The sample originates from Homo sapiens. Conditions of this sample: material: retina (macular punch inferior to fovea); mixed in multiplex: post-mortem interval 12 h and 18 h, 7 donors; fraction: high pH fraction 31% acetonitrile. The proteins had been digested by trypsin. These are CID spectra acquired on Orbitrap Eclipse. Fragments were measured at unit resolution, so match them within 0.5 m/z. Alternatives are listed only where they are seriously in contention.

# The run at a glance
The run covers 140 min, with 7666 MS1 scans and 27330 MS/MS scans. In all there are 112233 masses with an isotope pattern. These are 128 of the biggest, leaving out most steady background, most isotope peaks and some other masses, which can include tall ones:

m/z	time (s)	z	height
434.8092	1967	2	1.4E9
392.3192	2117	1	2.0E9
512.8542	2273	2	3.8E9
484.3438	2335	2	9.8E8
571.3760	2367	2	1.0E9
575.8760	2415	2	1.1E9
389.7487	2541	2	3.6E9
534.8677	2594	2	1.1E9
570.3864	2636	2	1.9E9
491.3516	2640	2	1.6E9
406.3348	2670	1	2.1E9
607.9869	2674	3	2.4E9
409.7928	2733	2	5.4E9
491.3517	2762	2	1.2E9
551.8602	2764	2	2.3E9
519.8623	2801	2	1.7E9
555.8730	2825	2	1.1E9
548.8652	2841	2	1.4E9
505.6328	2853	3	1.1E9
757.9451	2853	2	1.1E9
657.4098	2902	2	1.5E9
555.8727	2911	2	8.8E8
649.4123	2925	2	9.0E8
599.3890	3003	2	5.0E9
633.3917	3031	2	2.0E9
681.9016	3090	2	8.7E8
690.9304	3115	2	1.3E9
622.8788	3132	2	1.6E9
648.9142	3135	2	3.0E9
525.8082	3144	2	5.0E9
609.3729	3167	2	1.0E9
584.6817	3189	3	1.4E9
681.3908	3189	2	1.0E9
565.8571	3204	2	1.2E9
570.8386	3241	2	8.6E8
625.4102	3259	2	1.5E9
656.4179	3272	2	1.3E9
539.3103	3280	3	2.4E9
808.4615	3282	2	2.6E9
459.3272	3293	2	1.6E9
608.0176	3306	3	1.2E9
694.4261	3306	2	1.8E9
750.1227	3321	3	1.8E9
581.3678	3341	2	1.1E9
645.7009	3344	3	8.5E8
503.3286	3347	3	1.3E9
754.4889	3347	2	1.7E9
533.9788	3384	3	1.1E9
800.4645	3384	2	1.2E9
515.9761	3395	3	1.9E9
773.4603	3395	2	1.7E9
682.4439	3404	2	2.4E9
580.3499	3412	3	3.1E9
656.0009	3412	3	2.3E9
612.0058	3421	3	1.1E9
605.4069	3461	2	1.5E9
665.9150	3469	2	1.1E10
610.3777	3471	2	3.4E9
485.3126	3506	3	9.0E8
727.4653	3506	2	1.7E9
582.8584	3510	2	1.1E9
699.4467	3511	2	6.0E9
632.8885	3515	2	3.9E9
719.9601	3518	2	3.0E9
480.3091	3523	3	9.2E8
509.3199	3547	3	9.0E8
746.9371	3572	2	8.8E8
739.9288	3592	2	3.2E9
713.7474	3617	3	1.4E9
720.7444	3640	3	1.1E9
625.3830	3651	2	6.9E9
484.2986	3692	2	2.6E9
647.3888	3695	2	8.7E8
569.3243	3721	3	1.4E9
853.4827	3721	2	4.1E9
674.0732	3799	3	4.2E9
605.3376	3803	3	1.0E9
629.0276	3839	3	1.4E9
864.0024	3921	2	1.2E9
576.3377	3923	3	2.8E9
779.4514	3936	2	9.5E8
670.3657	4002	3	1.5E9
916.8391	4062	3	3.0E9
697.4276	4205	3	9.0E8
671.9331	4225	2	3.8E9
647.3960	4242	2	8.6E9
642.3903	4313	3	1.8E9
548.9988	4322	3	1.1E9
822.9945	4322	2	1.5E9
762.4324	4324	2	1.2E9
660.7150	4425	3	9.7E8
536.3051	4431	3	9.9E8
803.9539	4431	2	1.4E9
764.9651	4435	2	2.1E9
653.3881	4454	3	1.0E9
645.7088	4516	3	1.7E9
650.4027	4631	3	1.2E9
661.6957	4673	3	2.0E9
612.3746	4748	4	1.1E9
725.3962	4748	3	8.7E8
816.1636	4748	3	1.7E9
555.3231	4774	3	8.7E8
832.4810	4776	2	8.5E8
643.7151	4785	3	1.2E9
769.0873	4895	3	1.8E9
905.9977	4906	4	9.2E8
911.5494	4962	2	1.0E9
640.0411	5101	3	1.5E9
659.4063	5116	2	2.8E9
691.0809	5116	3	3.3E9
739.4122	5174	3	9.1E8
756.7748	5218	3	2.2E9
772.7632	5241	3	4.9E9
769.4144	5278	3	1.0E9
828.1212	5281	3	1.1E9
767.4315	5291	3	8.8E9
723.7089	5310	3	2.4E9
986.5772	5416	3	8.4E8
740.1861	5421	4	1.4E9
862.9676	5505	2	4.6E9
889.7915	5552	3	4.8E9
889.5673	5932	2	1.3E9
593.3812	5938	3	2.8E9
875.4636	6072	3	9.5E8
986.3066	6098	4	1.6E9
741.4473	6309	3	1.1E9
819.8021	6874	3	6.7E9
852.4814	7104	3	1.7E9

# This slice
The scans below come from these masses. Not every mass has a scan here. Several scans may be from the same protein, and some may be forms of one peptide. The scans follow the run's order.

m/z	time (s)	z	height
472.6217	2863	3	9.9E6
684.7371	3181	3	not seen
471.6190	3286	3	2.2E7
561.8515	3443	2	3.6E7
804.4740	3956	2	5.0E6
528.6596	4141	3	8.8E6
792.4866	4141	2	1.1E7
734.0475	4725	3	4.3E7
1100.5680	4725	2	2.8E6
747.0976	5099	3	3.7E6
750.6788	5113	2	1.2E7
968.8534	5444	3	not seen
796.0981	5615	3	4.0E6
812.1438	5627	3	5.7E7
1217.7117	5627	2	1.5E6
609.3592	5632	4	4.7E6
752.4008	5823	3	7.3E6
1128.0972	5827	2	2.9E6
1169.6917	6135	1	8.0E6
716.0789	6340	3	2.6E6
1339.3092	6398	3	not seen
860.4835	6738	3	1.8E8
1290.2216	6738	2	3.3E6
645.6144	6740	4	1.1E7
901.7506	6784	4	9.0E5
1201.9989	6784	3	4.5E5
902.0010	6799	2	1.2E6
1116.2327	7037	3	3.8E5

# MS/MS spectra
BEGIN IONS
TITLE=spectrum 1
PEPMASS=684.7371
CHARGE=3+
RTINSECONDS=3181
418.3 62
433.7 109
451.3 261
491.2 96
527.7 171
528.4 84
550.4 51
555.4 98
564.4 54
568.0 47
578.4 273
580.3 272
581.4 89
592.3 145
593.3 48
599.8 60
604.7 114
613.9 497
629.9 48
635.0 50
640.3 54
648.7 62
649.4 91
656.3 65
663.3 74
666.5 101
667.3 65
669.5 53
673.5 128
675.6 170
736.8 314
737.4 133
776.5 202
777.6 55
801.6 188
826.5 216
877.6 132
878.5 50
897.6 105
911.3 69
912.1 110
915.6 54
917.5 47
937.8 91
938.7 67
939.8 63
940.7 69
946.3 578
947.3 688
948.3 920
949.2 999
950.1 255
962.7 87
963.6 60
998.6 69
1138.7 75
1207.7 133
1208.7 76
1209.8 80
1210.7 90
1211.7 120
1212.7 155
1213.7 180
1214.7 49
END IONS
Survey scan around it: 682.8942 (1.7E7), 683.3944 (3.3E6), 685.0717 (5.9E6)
Putative peptide: (tmtpro)-K(tmtpro)EGMTAFVEK(tmtpro)
Estimated confidence: 99%
Alternative assignments: none in contention
Ions assigned: 451.3 y1; 580.3 y2; 826.5 y4; 897.6 y5; 998.6 y6; 737.4 b1; 433.7 b2 2+; 578.4 b5 2+; 613.9 b6 2+; 736.8 b8 2+; 801.6 b9 2+; 1138.7 b5-NH3; 581.4 y2 M+1

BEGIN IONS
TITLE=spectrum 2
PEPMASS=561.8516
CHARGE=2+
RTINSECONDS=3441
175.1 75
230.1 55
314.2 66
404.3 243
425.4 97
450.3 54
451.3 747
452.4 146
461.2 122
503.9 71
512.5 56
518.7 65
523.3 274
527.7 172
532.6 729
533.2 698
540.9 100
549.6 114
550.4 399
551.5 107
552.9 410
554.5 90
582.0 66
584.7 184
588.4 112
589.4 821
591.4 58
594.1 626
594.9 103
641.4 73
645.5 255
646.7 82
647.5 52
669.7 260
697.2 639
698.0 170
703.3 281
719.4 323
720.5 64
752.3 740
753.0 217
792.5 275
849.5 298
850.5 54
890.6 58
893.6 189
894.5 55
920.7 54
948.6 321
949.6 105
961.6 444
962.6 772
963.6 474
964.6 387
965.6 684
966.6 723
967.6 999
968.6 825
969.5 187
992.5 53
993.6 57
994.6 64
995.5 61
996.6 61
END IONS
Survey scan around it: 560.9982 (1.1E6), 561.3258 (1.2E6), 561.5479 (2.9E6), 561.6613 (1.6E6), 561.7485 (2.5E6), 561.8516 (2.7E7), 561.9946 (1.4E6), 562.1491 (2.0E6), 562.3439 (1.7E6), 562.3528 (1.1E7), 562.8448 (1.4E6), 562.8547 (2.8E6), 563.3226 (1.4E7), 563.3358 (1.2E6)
Putative peptide: (tmtpro)-VQIFGVR
Estimated confidence: 90%
Alternative assignments: none in contention
Ions assigned: 175.1 y1; 591.4 y5; 719.4 y6; 404.3 b1; 645.5 b3; 792.5 b4; 849.5 b5; 948.6 b6; 314.2 y3-NH3; 461.2 y4-NH3; 920.7 a6; 552.9 parent-H2O 2+; 720.5 y6 M+1; 850.5 b5 M+1; 949.6 b6 M+1

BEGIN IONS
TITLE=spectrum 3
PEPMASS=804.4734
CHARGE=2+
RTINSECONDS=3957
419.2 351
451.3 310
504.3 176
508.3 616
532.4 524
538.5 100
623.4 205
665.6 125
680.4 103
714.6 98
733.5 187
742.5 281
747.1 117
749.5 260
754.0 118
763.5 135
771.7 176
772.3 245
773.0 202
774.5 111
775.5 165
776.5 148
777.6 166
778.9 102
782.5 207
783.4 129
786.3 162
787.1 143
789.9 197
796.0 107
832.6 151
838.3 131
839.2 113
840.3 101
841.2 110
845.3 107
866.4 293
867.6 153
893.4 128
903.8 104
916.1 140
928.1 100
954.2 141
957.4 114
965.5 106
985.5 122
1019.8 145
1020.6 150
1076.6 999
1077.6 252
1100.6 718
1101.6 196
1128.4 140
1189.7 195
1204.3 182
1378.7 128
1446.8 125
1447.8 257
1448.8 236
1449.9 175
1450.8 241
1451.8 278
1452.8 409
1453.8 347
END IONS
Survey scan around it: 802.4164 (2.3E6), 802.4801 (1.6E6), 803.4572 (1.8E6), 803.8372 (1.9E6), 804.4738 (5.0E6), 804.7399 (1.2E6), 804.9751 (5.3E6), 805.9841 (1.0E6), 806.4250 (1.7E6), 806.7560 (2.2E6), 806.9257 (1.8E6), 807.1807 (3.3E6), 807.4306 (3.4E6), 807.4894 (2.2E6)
Putative peptide: (tmtpro)-NLPLGWDGK(tmtpro)
Estimated confidence: 99%
Alternative assignments: none in contention
Ions assigned: 451.3 y1; 508.3 y2; 623.4 y3; 866.4 y5; 1076.6 y7; 1189.7 y8; 419.2 b1; 532.4 b2; 742.5 b4; 985.5 b6; 1100.6 b7; 782.5 b5-NH3; 504.3 a2; 783.4 b5-NH3 M+1; 867.6 y5 M+1; 1077.6 y7 M+1; 1101.6 b7 M+1

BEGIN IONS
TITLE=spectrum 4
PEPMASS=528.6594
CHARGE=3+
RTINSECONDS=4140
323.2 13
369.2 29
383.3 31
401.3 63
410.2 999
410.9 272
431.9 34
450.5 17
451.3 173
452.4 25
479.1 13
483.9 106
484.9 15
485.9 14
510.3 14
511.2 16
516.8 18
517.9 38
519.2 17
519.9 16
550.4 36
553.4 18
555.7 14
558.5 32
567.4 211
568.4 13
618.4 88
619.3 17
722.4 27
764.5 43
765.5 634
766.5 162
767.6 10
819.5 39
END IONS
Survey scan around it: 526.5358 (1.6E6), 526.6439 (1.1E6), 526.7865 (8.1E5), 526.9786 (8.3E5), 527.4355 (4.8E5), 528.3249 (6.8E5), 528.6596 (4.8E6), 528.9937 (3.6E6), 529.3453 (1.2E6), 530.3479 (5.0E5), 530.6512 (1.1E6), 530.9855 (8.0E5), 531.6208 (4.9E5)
Putative peptide: (tmtpro)-SILFPN(deam)GVK(tmtpro)
Estimated confidence: 95%
Alternative assignments: none in contention
Ions assigned: 451.3 y1; 550.4 y2; 722.4 y4; 819.5 y5; 410.2 y5 2+; 483.9 y6 2+; 618.4 b3; 765.5 b4; 383.3 b4 2+; 431.9 b5 2+; 517.9 b7 2+; 567.4 b8 2+; 401.3 y5-H2O 2+; 558.5 b8-H2O 2+; 452.4 y1 M+1; 619.3 b3 M+1; 766.5 b4 M+1

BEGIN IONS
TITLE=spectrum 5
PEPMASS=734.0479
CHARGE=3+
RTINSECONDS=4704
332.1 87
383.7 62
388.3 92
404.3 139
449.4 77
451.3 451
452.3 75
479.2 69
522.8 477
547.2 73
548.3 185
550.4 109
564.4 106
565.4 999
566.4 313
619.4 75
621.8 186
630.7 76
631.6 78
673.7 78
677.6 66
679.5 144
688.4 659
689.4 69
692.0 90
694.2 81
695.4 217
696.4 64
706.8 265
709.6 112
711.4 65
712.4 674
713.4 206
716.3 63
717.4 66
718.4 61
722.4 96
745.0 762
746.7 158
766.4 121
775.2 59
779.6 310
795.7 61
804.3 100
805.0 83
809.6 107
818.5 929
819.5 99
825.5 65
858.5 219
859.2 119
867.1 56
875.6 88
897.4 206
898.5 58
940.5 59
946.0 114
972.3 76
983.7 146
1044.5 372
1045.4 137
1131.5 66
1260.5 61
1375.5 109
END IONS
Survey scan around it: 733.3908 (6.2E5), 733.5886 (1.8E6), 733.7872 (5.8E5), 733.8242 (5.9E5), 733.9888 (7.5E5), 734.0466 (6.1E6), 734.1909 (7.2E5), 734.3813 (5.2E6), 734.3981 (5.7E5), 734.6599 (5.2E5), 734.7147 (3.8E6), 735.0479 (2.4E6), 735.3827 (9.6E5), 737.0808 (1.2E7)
Putative peptide: (tmtpro)-VTNM(ox)MFSEDLFNK(tmtpro)
Estimated confidence: 98%
Alternative assignments: none in contention
Ions assigned: 451.3 y1; 565.4 y2; 712.4 y3; 825.5 y4; 940.5 y5; 404.3 b1; 619.4 b3; 766.4 b4; 383.7 b4 2+; 897.4 b5; 1044.5 b6; 522.8 b6 2+; 1131.5 b7; 1260.5 b8; 1375.5 b9; 688.4 b9 2+; 745.0 b10 2+; 818.5 b11 2+; 875.6 b12 2+; 548.3 y2-NH3; 695.4 y3-NH3; 621.8 b8-H2O 2+; 679.5 b9-H2O 2+; 809.6 b11-H2O 2+; 452.3 y1 M+1; 696.4 y3-NH3 M+1; 713.4 y3 M+1; 898.5 b5 M+1; 1045.4 b6 M+1

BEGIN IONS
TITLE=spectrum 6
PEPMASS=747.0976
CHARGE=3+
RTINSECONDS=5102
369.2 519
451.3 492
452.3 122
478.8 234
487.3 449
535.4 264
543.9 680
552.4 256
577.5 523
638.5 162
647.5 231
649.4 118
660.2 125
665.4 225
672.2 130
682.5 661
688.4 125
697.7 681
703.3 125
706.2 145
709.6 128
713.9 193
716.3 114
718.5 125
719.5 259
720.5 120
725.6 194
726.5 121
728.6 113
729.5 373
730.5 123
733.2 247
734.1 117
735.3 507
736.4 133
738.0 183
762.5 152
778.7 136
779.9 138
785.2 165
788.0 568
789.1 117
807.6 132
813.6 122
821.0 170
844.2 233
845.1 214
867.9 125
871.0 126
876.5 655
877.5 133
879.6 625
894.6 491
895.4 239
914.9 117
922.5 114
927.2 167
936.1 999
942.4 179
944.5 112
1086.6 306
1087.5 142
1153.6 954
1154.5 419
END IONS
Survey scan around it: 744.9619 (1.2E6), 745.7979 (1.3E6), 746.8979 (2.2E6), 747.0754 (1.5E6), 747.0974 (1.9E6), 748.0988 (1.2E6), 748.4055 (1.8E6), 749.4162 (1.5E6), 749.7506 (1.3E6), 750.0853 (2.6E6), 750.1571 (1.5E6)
Putative peptide: (tmtpro)-SISGLNPLPNPSYLLPPR
Estimated confidence: 90%
Alternative assignments: none in contention
Ions assigned: 369.2 y3; 942.4 y8; 1153.6 y10; 577.5 y10 2+; 682.5 y12 2+; 867.9 y16 2+; 762.5 b5; 876.5 b6; 1086.6 b8; 697.7 b11 2+; 879.6 b14 2+; 936.1 b15 2+; 927.2 b15-H2O 2+; 487.3 b2-H2O or b7 2+; 649.4 b4 or b10 2+; 877.5 b6 M+1; 1087.5 b8 M+1; 1154.5 y10 M+1

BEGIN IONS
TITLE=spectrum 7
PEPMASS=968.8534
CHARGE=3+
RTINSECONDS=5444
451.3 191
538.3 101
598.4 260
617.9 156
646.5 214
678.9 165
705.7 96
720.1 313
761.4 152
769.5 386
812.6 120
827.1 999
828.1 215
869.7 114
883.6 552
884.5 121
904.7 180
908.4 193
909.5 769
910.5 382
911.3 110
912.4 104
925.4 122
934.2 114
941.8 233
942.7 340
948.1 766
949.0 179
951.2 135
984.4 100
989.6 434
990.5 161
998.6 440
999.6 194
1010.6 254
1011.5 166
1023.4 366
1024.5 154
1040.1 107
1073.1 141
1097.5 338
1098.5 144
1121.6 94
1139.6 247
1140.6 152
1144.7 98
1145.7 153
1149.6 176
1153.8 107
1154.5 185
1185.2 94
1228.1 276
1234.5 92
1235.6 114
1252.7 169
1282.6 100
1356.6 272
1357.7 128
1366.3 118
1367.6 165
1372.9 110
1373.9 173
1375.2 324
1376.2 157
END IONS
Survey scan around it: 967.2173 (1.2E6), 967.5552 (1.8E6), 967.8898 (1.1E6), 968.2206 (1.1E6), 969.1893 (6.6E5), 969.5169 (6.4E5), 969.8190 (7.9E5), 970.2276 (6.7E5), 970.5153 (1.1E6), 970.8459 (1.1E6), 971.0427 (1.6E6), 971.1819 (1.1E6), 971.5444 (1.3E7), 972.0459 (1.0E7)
Putative peptide: (tmtpro)-EYLC(cam)NLHGFVDIETPTLFK(tmtpro)
Estimated confidence: 99%
Alternative assignments: none in contention
Ions assigned: 451.3 y1; 598.4 y2; 812.6 y4; 909.5 y5; 1010.6 y6; 1139.6 y7; 1252.7 y8; 904.7 y13 2+; 984.4 b5; 617.9 b7 2+; 646.5 b8 2+; 720.1 b9 2+; 769.5 b10 2+; 827.1 b11 2+; 883.6 b12 2+; 948.1 b13 2+; 998.6 b14 2+; 989.6 b14-H2O 2+; 1097.5 b6 or b16 2+; 1154.5 y17 2+ or b17 2+; 910.5 y5 M+1; 1011.5 y6 M+1; 1140.6 y7 M+1

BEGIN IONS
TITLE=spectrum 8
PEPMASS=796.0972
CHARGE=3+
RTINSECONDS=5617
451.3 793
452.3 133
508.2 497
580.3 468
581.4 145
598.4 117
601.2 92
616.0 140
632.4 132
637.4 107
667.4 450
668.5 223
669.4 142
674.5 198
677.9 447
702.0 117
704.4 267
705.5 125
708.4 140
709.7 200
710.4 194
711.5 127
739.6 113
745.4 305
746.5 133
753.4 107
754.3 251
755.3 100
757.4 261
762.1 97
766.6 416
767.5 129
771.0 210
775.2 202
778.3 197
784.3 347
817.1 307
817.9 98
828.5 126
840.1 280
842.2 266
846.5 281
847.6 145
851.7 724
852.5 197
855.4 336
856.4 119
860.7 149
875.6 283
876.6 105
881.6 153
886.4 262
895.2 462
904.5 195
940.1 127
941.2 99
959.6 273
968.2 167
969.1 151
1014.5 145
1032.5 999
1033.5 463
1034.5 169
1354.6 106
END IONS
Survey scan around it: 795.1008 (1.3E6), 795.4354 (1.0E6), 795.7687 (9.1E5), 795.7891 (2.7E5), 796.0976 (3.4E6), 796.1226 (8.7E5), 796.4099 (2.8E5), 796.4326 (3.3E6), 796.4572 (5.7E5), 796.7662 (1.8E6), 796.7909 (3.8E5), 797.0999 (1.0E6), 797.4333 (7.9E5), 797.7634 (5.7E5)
Putative peptide: (tmtpro)-VDLITWPWSETSSEK(tmtpro)
Estimated confidence: 99%
Alternative assignments: none in contention
Ions assigned: 451.3 y1; 580.3 y2; 667.4 y3; 754.3 y4; 855.4 y5; 1354.6 y9; 677.9 y9 2+; 771.0 y10 2+; 632.4 b3; 745.4 b4; 846.5 b5; 1032.5 b6; 702.0 b9 2+; 766.6 b10 2+; 817.1 b11 2+; 860.7 b12 2+; 828.5 b5-H2O; 1014.5 b6-H2O; 757.4 b10-H2O 2+; 851.7 b12-H2O 2+; 895.2 b13-H2O 2+; 959.6 b14-H2O 2+; 452.3 y1 M+1; 581.4 y2 M+1; 668.5 y3 M+1; 746.5 b4 M+1; 755.3 y4 M+1; 847.6 b5 M+1; 856.4 y5 M+1; 1033.5 b6 M+1

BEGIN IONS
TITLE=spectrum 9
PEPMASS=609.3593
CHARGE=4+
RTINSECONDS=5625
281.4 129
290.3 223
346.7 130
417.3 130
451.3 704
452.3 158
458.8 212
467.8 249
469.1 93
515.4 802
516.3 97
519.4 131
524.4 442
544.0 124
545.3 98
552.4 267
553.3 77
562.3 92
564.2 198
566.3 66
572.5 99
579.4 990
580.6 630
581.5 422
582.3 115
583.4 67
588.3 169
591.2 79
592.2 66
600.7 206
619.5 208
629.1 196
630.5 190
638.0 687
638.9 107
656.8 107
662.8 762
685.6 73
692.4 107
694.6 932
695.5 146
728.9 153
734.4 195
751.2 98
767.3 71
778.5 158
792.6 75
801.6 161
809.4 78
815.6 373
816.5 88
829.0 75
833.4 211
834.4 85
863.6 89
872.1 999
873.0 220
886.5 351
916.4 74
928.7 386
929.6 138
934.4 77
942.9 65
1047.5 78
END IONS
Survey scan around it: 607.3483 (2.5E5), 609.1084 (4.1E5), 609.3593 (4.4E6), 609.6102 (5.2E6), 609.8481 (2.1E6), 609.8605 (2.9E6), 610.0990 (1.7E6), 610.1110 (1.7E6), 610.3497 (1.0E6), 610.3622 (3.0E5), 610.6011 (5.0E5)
Putative peptide: (tmtpro)-ENDAVTIQVLNQLIQK(tmtpro)
Estimated confidence: 99%
Alternative assignments: none in contention
Ions assigned: 451.3 y1; 579.4 y2; 290.3 y2 2+; 692.4 y3; 346.7 y3 2+; 630.5 y8 2+; 751.2 y10 2+; 801.6 y11 2+; 886.5 y13 2+; 734.4 b4; 833.4 b5; 934.4 b6; 588.3 b8 2+; 638.0 b9 2+; 815.6 b12 2+; 872.1 b13 2+; 928.7 b14 2+; 562.3 y2-NH3; 792.6 y11-H2O 2+; 629.1 b9-H2O 2+; 524.4 y6 2+ or b7 2+; 694.6 y9 2+ or b10 2+; 452.3 y1 M+1; 834.4 b5 M+1

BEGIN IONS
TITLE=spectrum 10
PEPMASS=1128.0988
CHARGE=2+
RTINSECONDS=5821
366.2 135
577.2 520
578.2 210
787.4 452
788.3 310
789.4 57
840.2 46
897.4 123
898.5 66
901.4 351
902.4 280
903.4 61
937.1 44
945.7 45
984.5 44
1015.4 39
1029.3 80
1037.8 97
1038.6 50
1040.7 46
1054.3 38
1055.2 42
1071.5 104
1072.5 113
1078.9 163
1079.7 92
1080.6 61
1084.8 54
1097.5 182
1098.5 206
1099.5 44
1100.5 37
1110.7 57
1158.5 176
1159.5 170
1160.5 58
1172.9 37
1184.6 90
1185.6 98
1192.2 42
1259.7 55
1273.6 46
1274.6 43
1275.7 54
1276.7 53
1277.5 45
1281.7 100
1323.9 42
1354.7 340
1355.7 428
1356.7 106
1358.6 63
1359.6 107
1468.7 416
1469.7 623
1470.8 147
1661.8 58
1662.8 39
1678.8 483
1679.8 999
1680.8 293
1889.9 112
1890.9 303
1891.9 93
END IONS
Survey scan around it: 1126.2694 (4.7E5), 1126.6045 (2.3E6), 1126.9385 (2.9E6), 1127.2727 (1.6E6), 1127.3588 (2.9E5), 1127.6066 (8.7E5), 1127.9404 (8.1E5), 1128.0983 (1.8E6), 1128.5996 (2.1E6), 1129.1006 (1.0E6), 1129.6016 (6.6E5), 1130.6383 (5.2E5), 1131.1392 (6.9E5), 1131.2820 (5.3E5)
Putative peptide: (tmtpro)-FSTSGLSISGLNPLPNPSY
Estimated confidence: 90%
Alternative assignments: none in contention
Ions assigned: 366.2 y3; 577.2 y5; 787.4 y7; 901.4 y8; 1071.5 y10; 1158.5 y11; 1358.6 y13; 897.4 b6; 984.5 b7; 1097.5 b8; 1184.6 b9; 1354.7 b11; 1468.7 b12; 1678.8 b14; 1889.9 b16; 1661.8 b14-NH3; 578.2 y5 M+1; 898.5 b6 M+1; 1662.8 b14-NH3 M+1

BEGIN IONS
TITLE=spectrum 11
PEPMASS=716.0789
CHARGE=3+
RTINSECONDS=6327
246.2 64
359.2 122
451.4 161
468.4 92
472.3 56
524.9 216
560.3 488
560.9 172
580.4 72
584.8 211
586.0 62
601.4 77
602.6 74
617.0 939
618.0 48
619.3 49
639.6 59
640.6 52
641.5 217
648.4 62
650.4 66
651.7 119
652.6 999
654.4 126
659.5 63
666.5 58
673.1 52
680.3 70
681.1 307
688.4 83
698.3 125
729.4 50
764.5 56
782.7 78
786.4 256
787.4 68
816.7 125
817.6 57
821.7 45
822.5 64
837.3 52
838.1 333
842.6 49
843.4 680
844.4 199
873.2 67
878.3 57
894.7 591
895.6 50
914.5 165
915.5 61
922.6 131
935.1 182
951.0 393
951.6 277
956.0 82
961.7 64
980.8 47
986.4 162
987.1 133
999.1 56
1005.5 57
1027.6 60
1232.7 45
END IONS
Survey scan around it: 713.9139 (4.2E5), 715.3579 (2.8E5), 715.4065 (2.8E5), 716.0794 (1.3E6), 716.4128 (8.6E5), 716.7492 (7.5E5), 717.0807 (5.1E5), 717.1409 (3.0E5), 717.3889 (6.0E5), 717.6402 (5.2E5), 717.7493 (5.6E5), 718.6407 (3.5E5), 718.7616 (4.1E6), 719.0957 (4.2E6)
Putative peptide: (tmtpro)-M(ox)ADAIILAIAGGQELLAR
Estimated confidence: 90%
Alternative assignments: none in contention
Ions assigned: 246.2 y2; 359.2 y3; 472.3 y4; 601.4 y5; 729.4 y6; 786.4 y7; 843.4 y8; 914.5 y9; 1027.6 y10; 822.5 b5; 468.4 b6 2+; 524.9 b7 2+; 560.3 b8 2+; 1232.7 b9; 617.0 b9 2+; 652.6 b10 2+; 681.1 b11 2+; 838.1 b14 2+; 894.7 b15 2+; 951.0 b16 2+; 986.4 b17 2+; 764.5 b13-H2O 2+; 787.4 y7 M+1; 844.4 y8 M+1; 915.5 y9 M+1

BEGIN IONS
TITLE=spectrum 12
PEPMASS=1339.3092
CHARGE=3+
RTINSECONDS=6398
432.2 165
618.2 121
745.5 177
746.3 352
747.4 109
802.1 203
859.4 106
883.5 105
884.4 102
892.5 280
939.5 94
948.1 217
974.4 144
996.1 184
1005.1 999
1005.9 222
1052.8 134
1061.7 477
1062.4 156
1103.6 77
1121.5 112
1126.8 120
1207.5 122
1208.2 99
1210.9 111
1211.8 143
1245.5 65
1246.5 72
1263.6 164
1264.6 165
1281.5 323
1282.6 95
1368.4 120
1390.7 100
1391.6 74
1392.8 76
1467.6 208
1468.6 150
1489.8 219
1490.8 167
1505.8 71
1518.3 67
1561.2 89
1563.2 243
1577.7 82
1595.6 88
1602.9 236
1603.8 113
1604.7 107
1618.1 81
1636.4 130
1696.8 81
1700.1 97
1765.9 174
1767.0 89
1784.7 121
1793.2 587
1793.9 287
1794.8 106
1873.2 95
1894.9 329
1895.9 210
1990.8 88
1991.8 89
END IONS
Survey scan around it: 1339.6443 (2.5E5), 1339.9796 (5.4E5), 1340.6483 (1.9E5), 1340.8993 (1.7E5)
Putative peptide: (tmtpro)-ILC(cam)SNPNTGEVLYELPTNTQWC(cam)FDIQWC(cam)PR
Estimated confidence: 99%
Alternative assignments: none in contention
Ions assigned: 432.2 y3; 618.2 y4; 746.3 y5; 859.4 y6; 974.4 y7; 1121.5 y8; 1281.5 y9; 1467.6 y10; 1595.6 y11; 1696.8 y12; 1005.1 y15 2+; 1061.7 y16 2+; 1207.5 y18 2+; 1563.2 y25 2+; 892.5 b5; 1390.7 b10; 1489.8 b11; 745.5 b11 2+; 1602.9 b12; 802.1 b12 2+; 1765.9 b13; 883.5 b13 2+; 1894.9 b14; 948.1 b14 2+; 1368.4 b21 2+; 1700.1 b26 2+; 1793.2 b27 2+; 1873.2 b28 2+; 1263.6 y9-H2O; 1577.7 y11-H2O; 1990.8 y15-H2O; 747.4 y5 M+1; 1282.6 y9 M+1; 1391.6 b10 M+1; 1468.6 y10 M+1; 1490.8 b11 M+1; 1603.8 b12 M+1; 1767.0 b13 M+1; 1895.9 b14 M+1; 1991.8 y15-H2O M+1

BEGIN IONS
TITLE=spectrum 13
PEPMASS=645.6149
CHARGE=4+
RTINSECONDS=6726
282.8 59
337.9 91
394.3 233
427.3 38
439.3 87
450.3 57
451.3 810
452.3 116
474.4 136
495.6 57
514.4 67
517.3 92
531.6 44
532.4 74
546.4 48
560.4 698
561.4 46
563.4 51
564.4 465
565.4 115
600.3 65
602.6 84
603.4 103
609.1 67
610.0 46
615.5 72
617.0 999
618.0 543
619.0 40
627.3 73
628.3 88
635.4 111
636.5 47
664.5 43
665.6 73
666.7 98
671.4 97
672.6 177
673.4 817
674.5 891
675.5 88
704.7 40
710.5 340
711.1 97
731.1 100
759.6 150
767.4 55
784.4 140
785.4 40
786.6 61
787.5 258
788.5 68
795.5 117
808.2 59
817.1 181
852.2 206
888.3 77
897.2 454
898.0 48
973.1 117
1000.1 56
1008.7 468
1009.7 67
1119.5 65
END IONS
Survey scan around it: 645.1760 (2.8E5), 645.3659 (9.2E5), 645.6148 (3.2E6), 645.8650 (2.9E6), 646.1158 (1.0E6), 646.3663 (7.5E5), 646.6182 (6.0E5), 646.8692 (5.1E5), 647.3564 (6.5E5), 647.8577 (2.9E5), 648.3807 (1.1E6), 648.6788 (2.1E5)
Putative peptide: (tmtpro)-ALNALC(cam)DGLIDELNQALK(tmtpro)
Estimated confidence: 99%
Alternative assignments: none in contention
Ions assigned: 451.3 y1; 564.4 y2; 282.8 y2 2+; 635.4 y3; 439.3 y5 2+; 817.1 y12 2+; 897.2 y13 2+; 603.4 b3; 337.9 b4 2+; 787.5 b5; 394.3 b5 2+; 474.4 b6 2+; 1119.5 b8; 617.0 b9 2+; 673.4 b10 2+; 795.5 b12 2+; 852.2 b13 2+; 973.1 b15 2+; 1008.7 b16 2+; 546.4 y2-H2O; 664.5 b10-H2O 2+; 560.4 y7 2+ or b8 2+; 674.5 y9 2+ or b4; 731.1 y10 2+ or b11 2+; 759.6 y11 2+ or a5; 452.3 y1 M+1; 565.4 y2 M+1; 636.5 y3 M+1; 788.5 b5 M+1

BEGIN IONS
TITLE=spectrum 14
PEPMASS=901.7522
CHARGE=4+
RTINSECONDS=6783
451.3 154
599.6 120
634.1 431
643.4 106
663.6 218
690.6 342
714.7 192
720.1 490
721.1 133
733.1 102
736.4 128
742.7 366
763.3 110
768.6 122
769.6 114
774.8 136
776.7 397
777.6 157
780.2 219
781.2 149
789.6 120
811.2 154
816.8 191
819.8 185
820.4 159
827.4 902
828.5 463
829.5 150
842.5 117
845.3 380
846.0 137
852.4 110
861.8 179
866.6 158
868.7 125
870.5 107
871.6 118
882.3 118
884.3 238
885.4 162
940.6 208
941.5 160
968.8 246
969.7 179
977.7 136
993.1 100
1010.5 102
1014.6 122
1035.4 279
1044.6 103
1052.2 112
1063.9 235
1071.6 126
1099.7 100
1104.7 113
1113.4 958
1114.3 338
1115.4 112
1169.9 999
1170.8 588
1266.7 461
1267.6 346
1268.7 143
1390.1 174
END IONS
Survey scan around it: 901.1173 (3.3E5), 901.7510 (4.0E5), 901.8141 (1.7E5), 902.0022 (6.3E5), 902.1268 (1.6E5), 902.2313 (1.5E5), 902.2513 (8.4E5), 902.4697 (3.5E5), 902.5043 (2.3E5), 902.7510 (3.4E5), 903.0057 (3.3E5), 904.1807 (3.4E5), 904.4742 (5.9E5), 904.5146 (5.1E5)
Putative peptide: (tmtpro)-HLTEILGEQLLSTTLDGVLPTQLPSPEELR
Estimated confidence: 99%
Alternative assignments: none in contention
Ions assigned: 643.4 y5; 827.4 y7; 940.6 y8; 1266.7 y11; 634.1 y11 2+; 690.6 y12 2+; 768.6 y14 2+; 599.6 b8 2+; 663.6 b9 2+; 720.1 b10 2+; 776.7 b11 2+; 977.7 b15 2+; 1035.4 b16 2+; 1063.9 b17 2+; 1113.4 b18 2+; 1169.9 b19 2+; 968.8 b15-H2O 2+; 870.5 b13 2+ or a5; 828.5 y7 M+1; 941.5 y8 M+1; 1267.6 y11 M+1

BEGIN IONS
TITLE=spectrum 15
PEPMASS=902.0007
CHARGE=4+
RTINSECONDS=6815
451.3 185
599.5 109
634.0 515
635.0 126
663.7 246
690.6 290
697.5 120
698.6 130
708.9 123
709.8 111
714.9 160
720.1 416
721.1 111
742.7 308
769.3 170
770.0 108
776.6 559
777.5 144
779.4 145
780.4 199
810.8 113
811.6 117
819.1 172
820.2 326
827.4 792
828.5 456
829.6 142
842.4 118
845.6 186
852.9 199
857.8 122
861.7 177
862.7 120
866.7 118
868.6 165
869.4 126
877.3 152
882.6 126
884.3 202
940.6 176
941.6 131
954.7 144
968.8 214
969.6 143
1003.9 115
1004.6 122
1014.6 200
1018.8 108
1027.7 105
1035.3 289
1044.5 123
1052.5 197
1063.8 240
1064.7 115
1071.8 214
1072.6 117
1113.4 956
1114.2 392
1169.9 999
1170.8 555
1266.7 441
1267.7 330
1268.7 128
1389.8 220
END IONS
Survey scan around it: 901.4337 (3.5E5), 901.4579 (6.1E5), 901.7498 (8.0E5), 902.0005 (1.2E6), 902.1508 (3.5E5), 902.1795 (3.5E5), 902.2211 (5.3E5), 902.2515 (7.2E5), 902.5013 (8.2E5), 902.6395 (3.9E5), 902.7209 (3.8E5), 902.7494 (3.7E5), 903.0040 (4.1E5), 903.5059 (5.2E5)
Putative peptide: (tmtpro)-HLTEILGEQLLSTTLDGVLPTQLPSPEELR at M+1
Estimated confidence: 85%
Alternative assignments: none in contention
Ions assigned: 827.4 y7; 940.6 y8; 1266.7 y11; 634.0 y11 2+; 690.6 y12 2+; 882.6 y16 2+; 599.5 b8 2+; 663.7 b9 2+; 720.1 b10 2+; 776.6 b11 2+; 820.2 b12 2+; 1035.3 b16 2+; 1063.8 b17 2+; 1113.4 b18 2+; 1169.9 b19 2+; 968.8 b15-H2O 2+; 828.5 y7 M+1; 941.6 y8 M+1; 1267.7 y11 M+1

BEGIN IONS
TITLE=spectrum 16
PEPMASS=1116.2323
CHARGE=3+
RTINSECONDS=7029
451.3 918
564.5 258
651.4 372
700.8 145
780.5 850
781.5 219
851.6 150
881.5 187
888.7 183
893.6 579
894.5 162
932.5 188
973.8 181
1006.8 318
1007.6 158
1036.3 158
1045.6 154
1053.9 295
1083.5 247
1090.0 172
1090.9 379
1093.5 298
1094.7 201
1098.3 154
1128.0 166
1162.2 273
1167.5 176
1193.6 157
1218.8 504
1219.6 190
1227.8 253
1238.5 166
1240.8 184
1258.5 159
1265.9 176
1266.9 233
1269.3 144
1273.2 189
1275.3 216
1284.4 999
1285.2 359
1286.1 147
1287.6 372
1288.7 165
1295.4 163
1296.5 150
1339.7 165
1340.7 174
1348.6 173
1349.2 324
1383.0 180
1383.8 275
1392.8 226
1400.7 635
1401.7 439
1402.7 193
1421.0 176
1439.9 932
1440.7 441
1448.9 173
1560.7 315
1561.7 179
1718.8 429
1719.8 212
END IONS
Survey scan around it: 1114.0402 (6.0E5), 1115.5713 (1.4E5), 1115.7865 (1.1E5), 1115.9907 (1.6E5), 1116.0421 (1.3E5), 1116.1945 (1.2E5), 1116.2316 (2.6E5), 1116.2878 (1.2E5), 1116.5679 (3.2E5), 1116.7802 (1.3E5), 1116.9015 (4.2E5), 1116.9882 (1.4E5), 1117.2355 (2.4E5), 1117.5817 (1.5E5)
Putative peptide: (tmtpro)-WNYLDQYIC(cam)SAGSEDFSLIESLK(tmtpro)
Estimated confidence: 99%
Alternative assignments: none in contention
Ions assigned: 451.3 y1; 564.5 y2; 651.4 y3; 780.5 y4; 893.6 y5; 1006.8 y6; 1093.5 y7; 1240.8 y8; 881.5 b4; 1287.6 b7; 1400.7 b8; 1560.7 b9; 1718.8 b11; 888.7 b12 2+; 1053.9 b15 2+; 1128.0 b16 2+; 1227.8 b18 2+; 1284.4 b19 2+; 1348.6 b20 2+; 1448.9 b22 2+; 1162.2 b17-H2O 2+; 1218.8 b18-H2O 2+; 1275.3 b19-H2O 2+; 1339.7 b20-H2O 2+; 1439.9 b22-H2O 2+; 781.5 y4 M+1; 894.5 y5 M+1; 1007.6 y6 M+1; 1094.7 y7 M+1; 1288.7 b7 M+1; 1401.7 b8 M+1; 1561.7 b9 M+1; 1719.8 b11 M+1

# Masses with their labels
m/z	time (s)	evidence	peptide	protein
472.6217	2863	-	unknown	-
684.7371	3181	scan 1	(tmtpro)-K(tmtpro)EGMTAFVEK(tmtpro)	ECHS1
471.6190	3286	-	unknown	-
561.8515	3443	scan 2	(tmtpro)-VQIFGVR	PLCD4
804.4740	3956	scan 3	(tmtpro)-NLPLGWDGK(tmtpro)	SF3A3
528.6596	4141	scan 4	(tmtpro)-SILFPN(deam)GVK(tmtpro)	IMPG2
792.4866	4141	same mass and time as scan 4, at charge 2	(tmtpro)-SILFPN(deam)GVK(tmtpro)	IMPG2
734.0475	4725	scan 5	(tmtpro)-VTNM(ox)MFSEDLFNK(tmtpro)	IMPG2
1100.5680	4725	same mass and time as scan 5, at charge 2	(tmtpro)-VTNM(ox)MFSEDLFNK(tmtpro)	IMPG2
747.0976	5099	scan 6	(tmtpro)-SISGLNPLPNPSYLLPPR	INA
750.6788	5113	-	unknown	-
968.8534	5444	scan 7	(tmtpro)-EYLC(cam)NLHGFVDIETPTLFK(tmtpro)	DARS2
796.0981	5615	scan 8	(tmtpro)-VDLITWPWSETSSEK(tmtpro)	IMPG2
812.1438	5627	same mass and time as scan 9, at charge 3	(tmtpro)-ENDAVTIQVLNQLIQK(tmtpro)	VPS35
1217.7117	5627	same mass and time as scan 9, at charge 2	(tmtpro)-ENDAVTIQVLNQLIQK(tmtpro)	VPS35
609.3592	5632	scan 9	(tmtpro)-ENDAVTIQVLNQLIQK(tmtpro)	VPS35
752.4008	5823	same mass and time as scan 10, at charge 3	(tmtpro)-FSTSGLSISGLNPLPNPSY	INA
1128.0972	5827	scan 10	(tmtpro)-FSTSGLSISGLNPLPNPSY	INA
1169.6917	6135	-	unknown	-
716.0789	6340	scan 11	(tmtpro)-M(ox)ADAIILAIAGGQELLAR	SEC31A
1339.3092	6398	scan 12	(tmtpro)-ILC(cam)SNPNTGEVLYELPTNTQWC(cam)FDIQWC(cam)PR	SEC31A
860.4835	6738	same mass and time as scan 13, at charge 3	(tmtpro)-ALNALC(cam)DGLIDELNQALK(tmtpro)	ECHS1
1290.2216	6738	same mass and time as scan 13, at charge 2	(tmtpro)-ALNALC(cam)DGLIDELNQALK(tmtpro)	ECHS1
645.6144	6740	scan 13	(tmtpro)-ALNALC(cam)DGLIDELNQALK(tmtpro)	ECHS1
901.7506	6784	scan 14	(tmtpro)-HLTEILGEQLLSTTLDGVLPTQLPSPEELR	PLCD4
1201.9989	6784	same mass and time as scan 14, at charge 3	(tmtpro)-HLTEILGEQLLSTTLDGVLPTQLPSPEELR	PLCD4
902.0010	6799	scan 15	(tmtpro)-HLTEILGEQLLSTTLDGVLPTQLPSPEELR at M+1	PLCD4
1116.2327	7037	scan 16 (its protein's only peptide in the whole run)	(tmtpro)-WNYLDQYIC(cam)SAGSEDFSLIESLK(tmtpro)	DEPDC5 (rests on one peptide)

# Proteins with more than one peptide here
- Scans 1 and 13: 2 peptides of Enoyl-CoA hydratase, mitochondrial (ECHS1, P30084). These scans cover residues 57-74 and 273-282 of its 290 residues.
- Scans 2, 14 and 15: 2 peptides of 1-phosphatidylinositol 4,5-bisphosphate phosphodiesterase delta-4 (PLCD4, Q9BRC7). These scans cover residues 398-427 and 657-663 of its 762 residues.
- Scans 4, 5 and 8: 3 peptides of Interphotoreceptor matrix proteoglycan 2 (IMPG2, Q9BZV3). These scans cover residues 82-90, 609-623 and 907-919 of its 1241 residues.
- Scans 6 and 10: 2 peptides of Alpha-internexin (INA, Q16352). These scans cover residues 407-430 of its 499 residues.
- Scans 11 and 12: 2 peptides of Protein transport protein Sec31A (SEC31A, O94979). These scans cover residues 285-314 and 595-612 of its 1220 residues.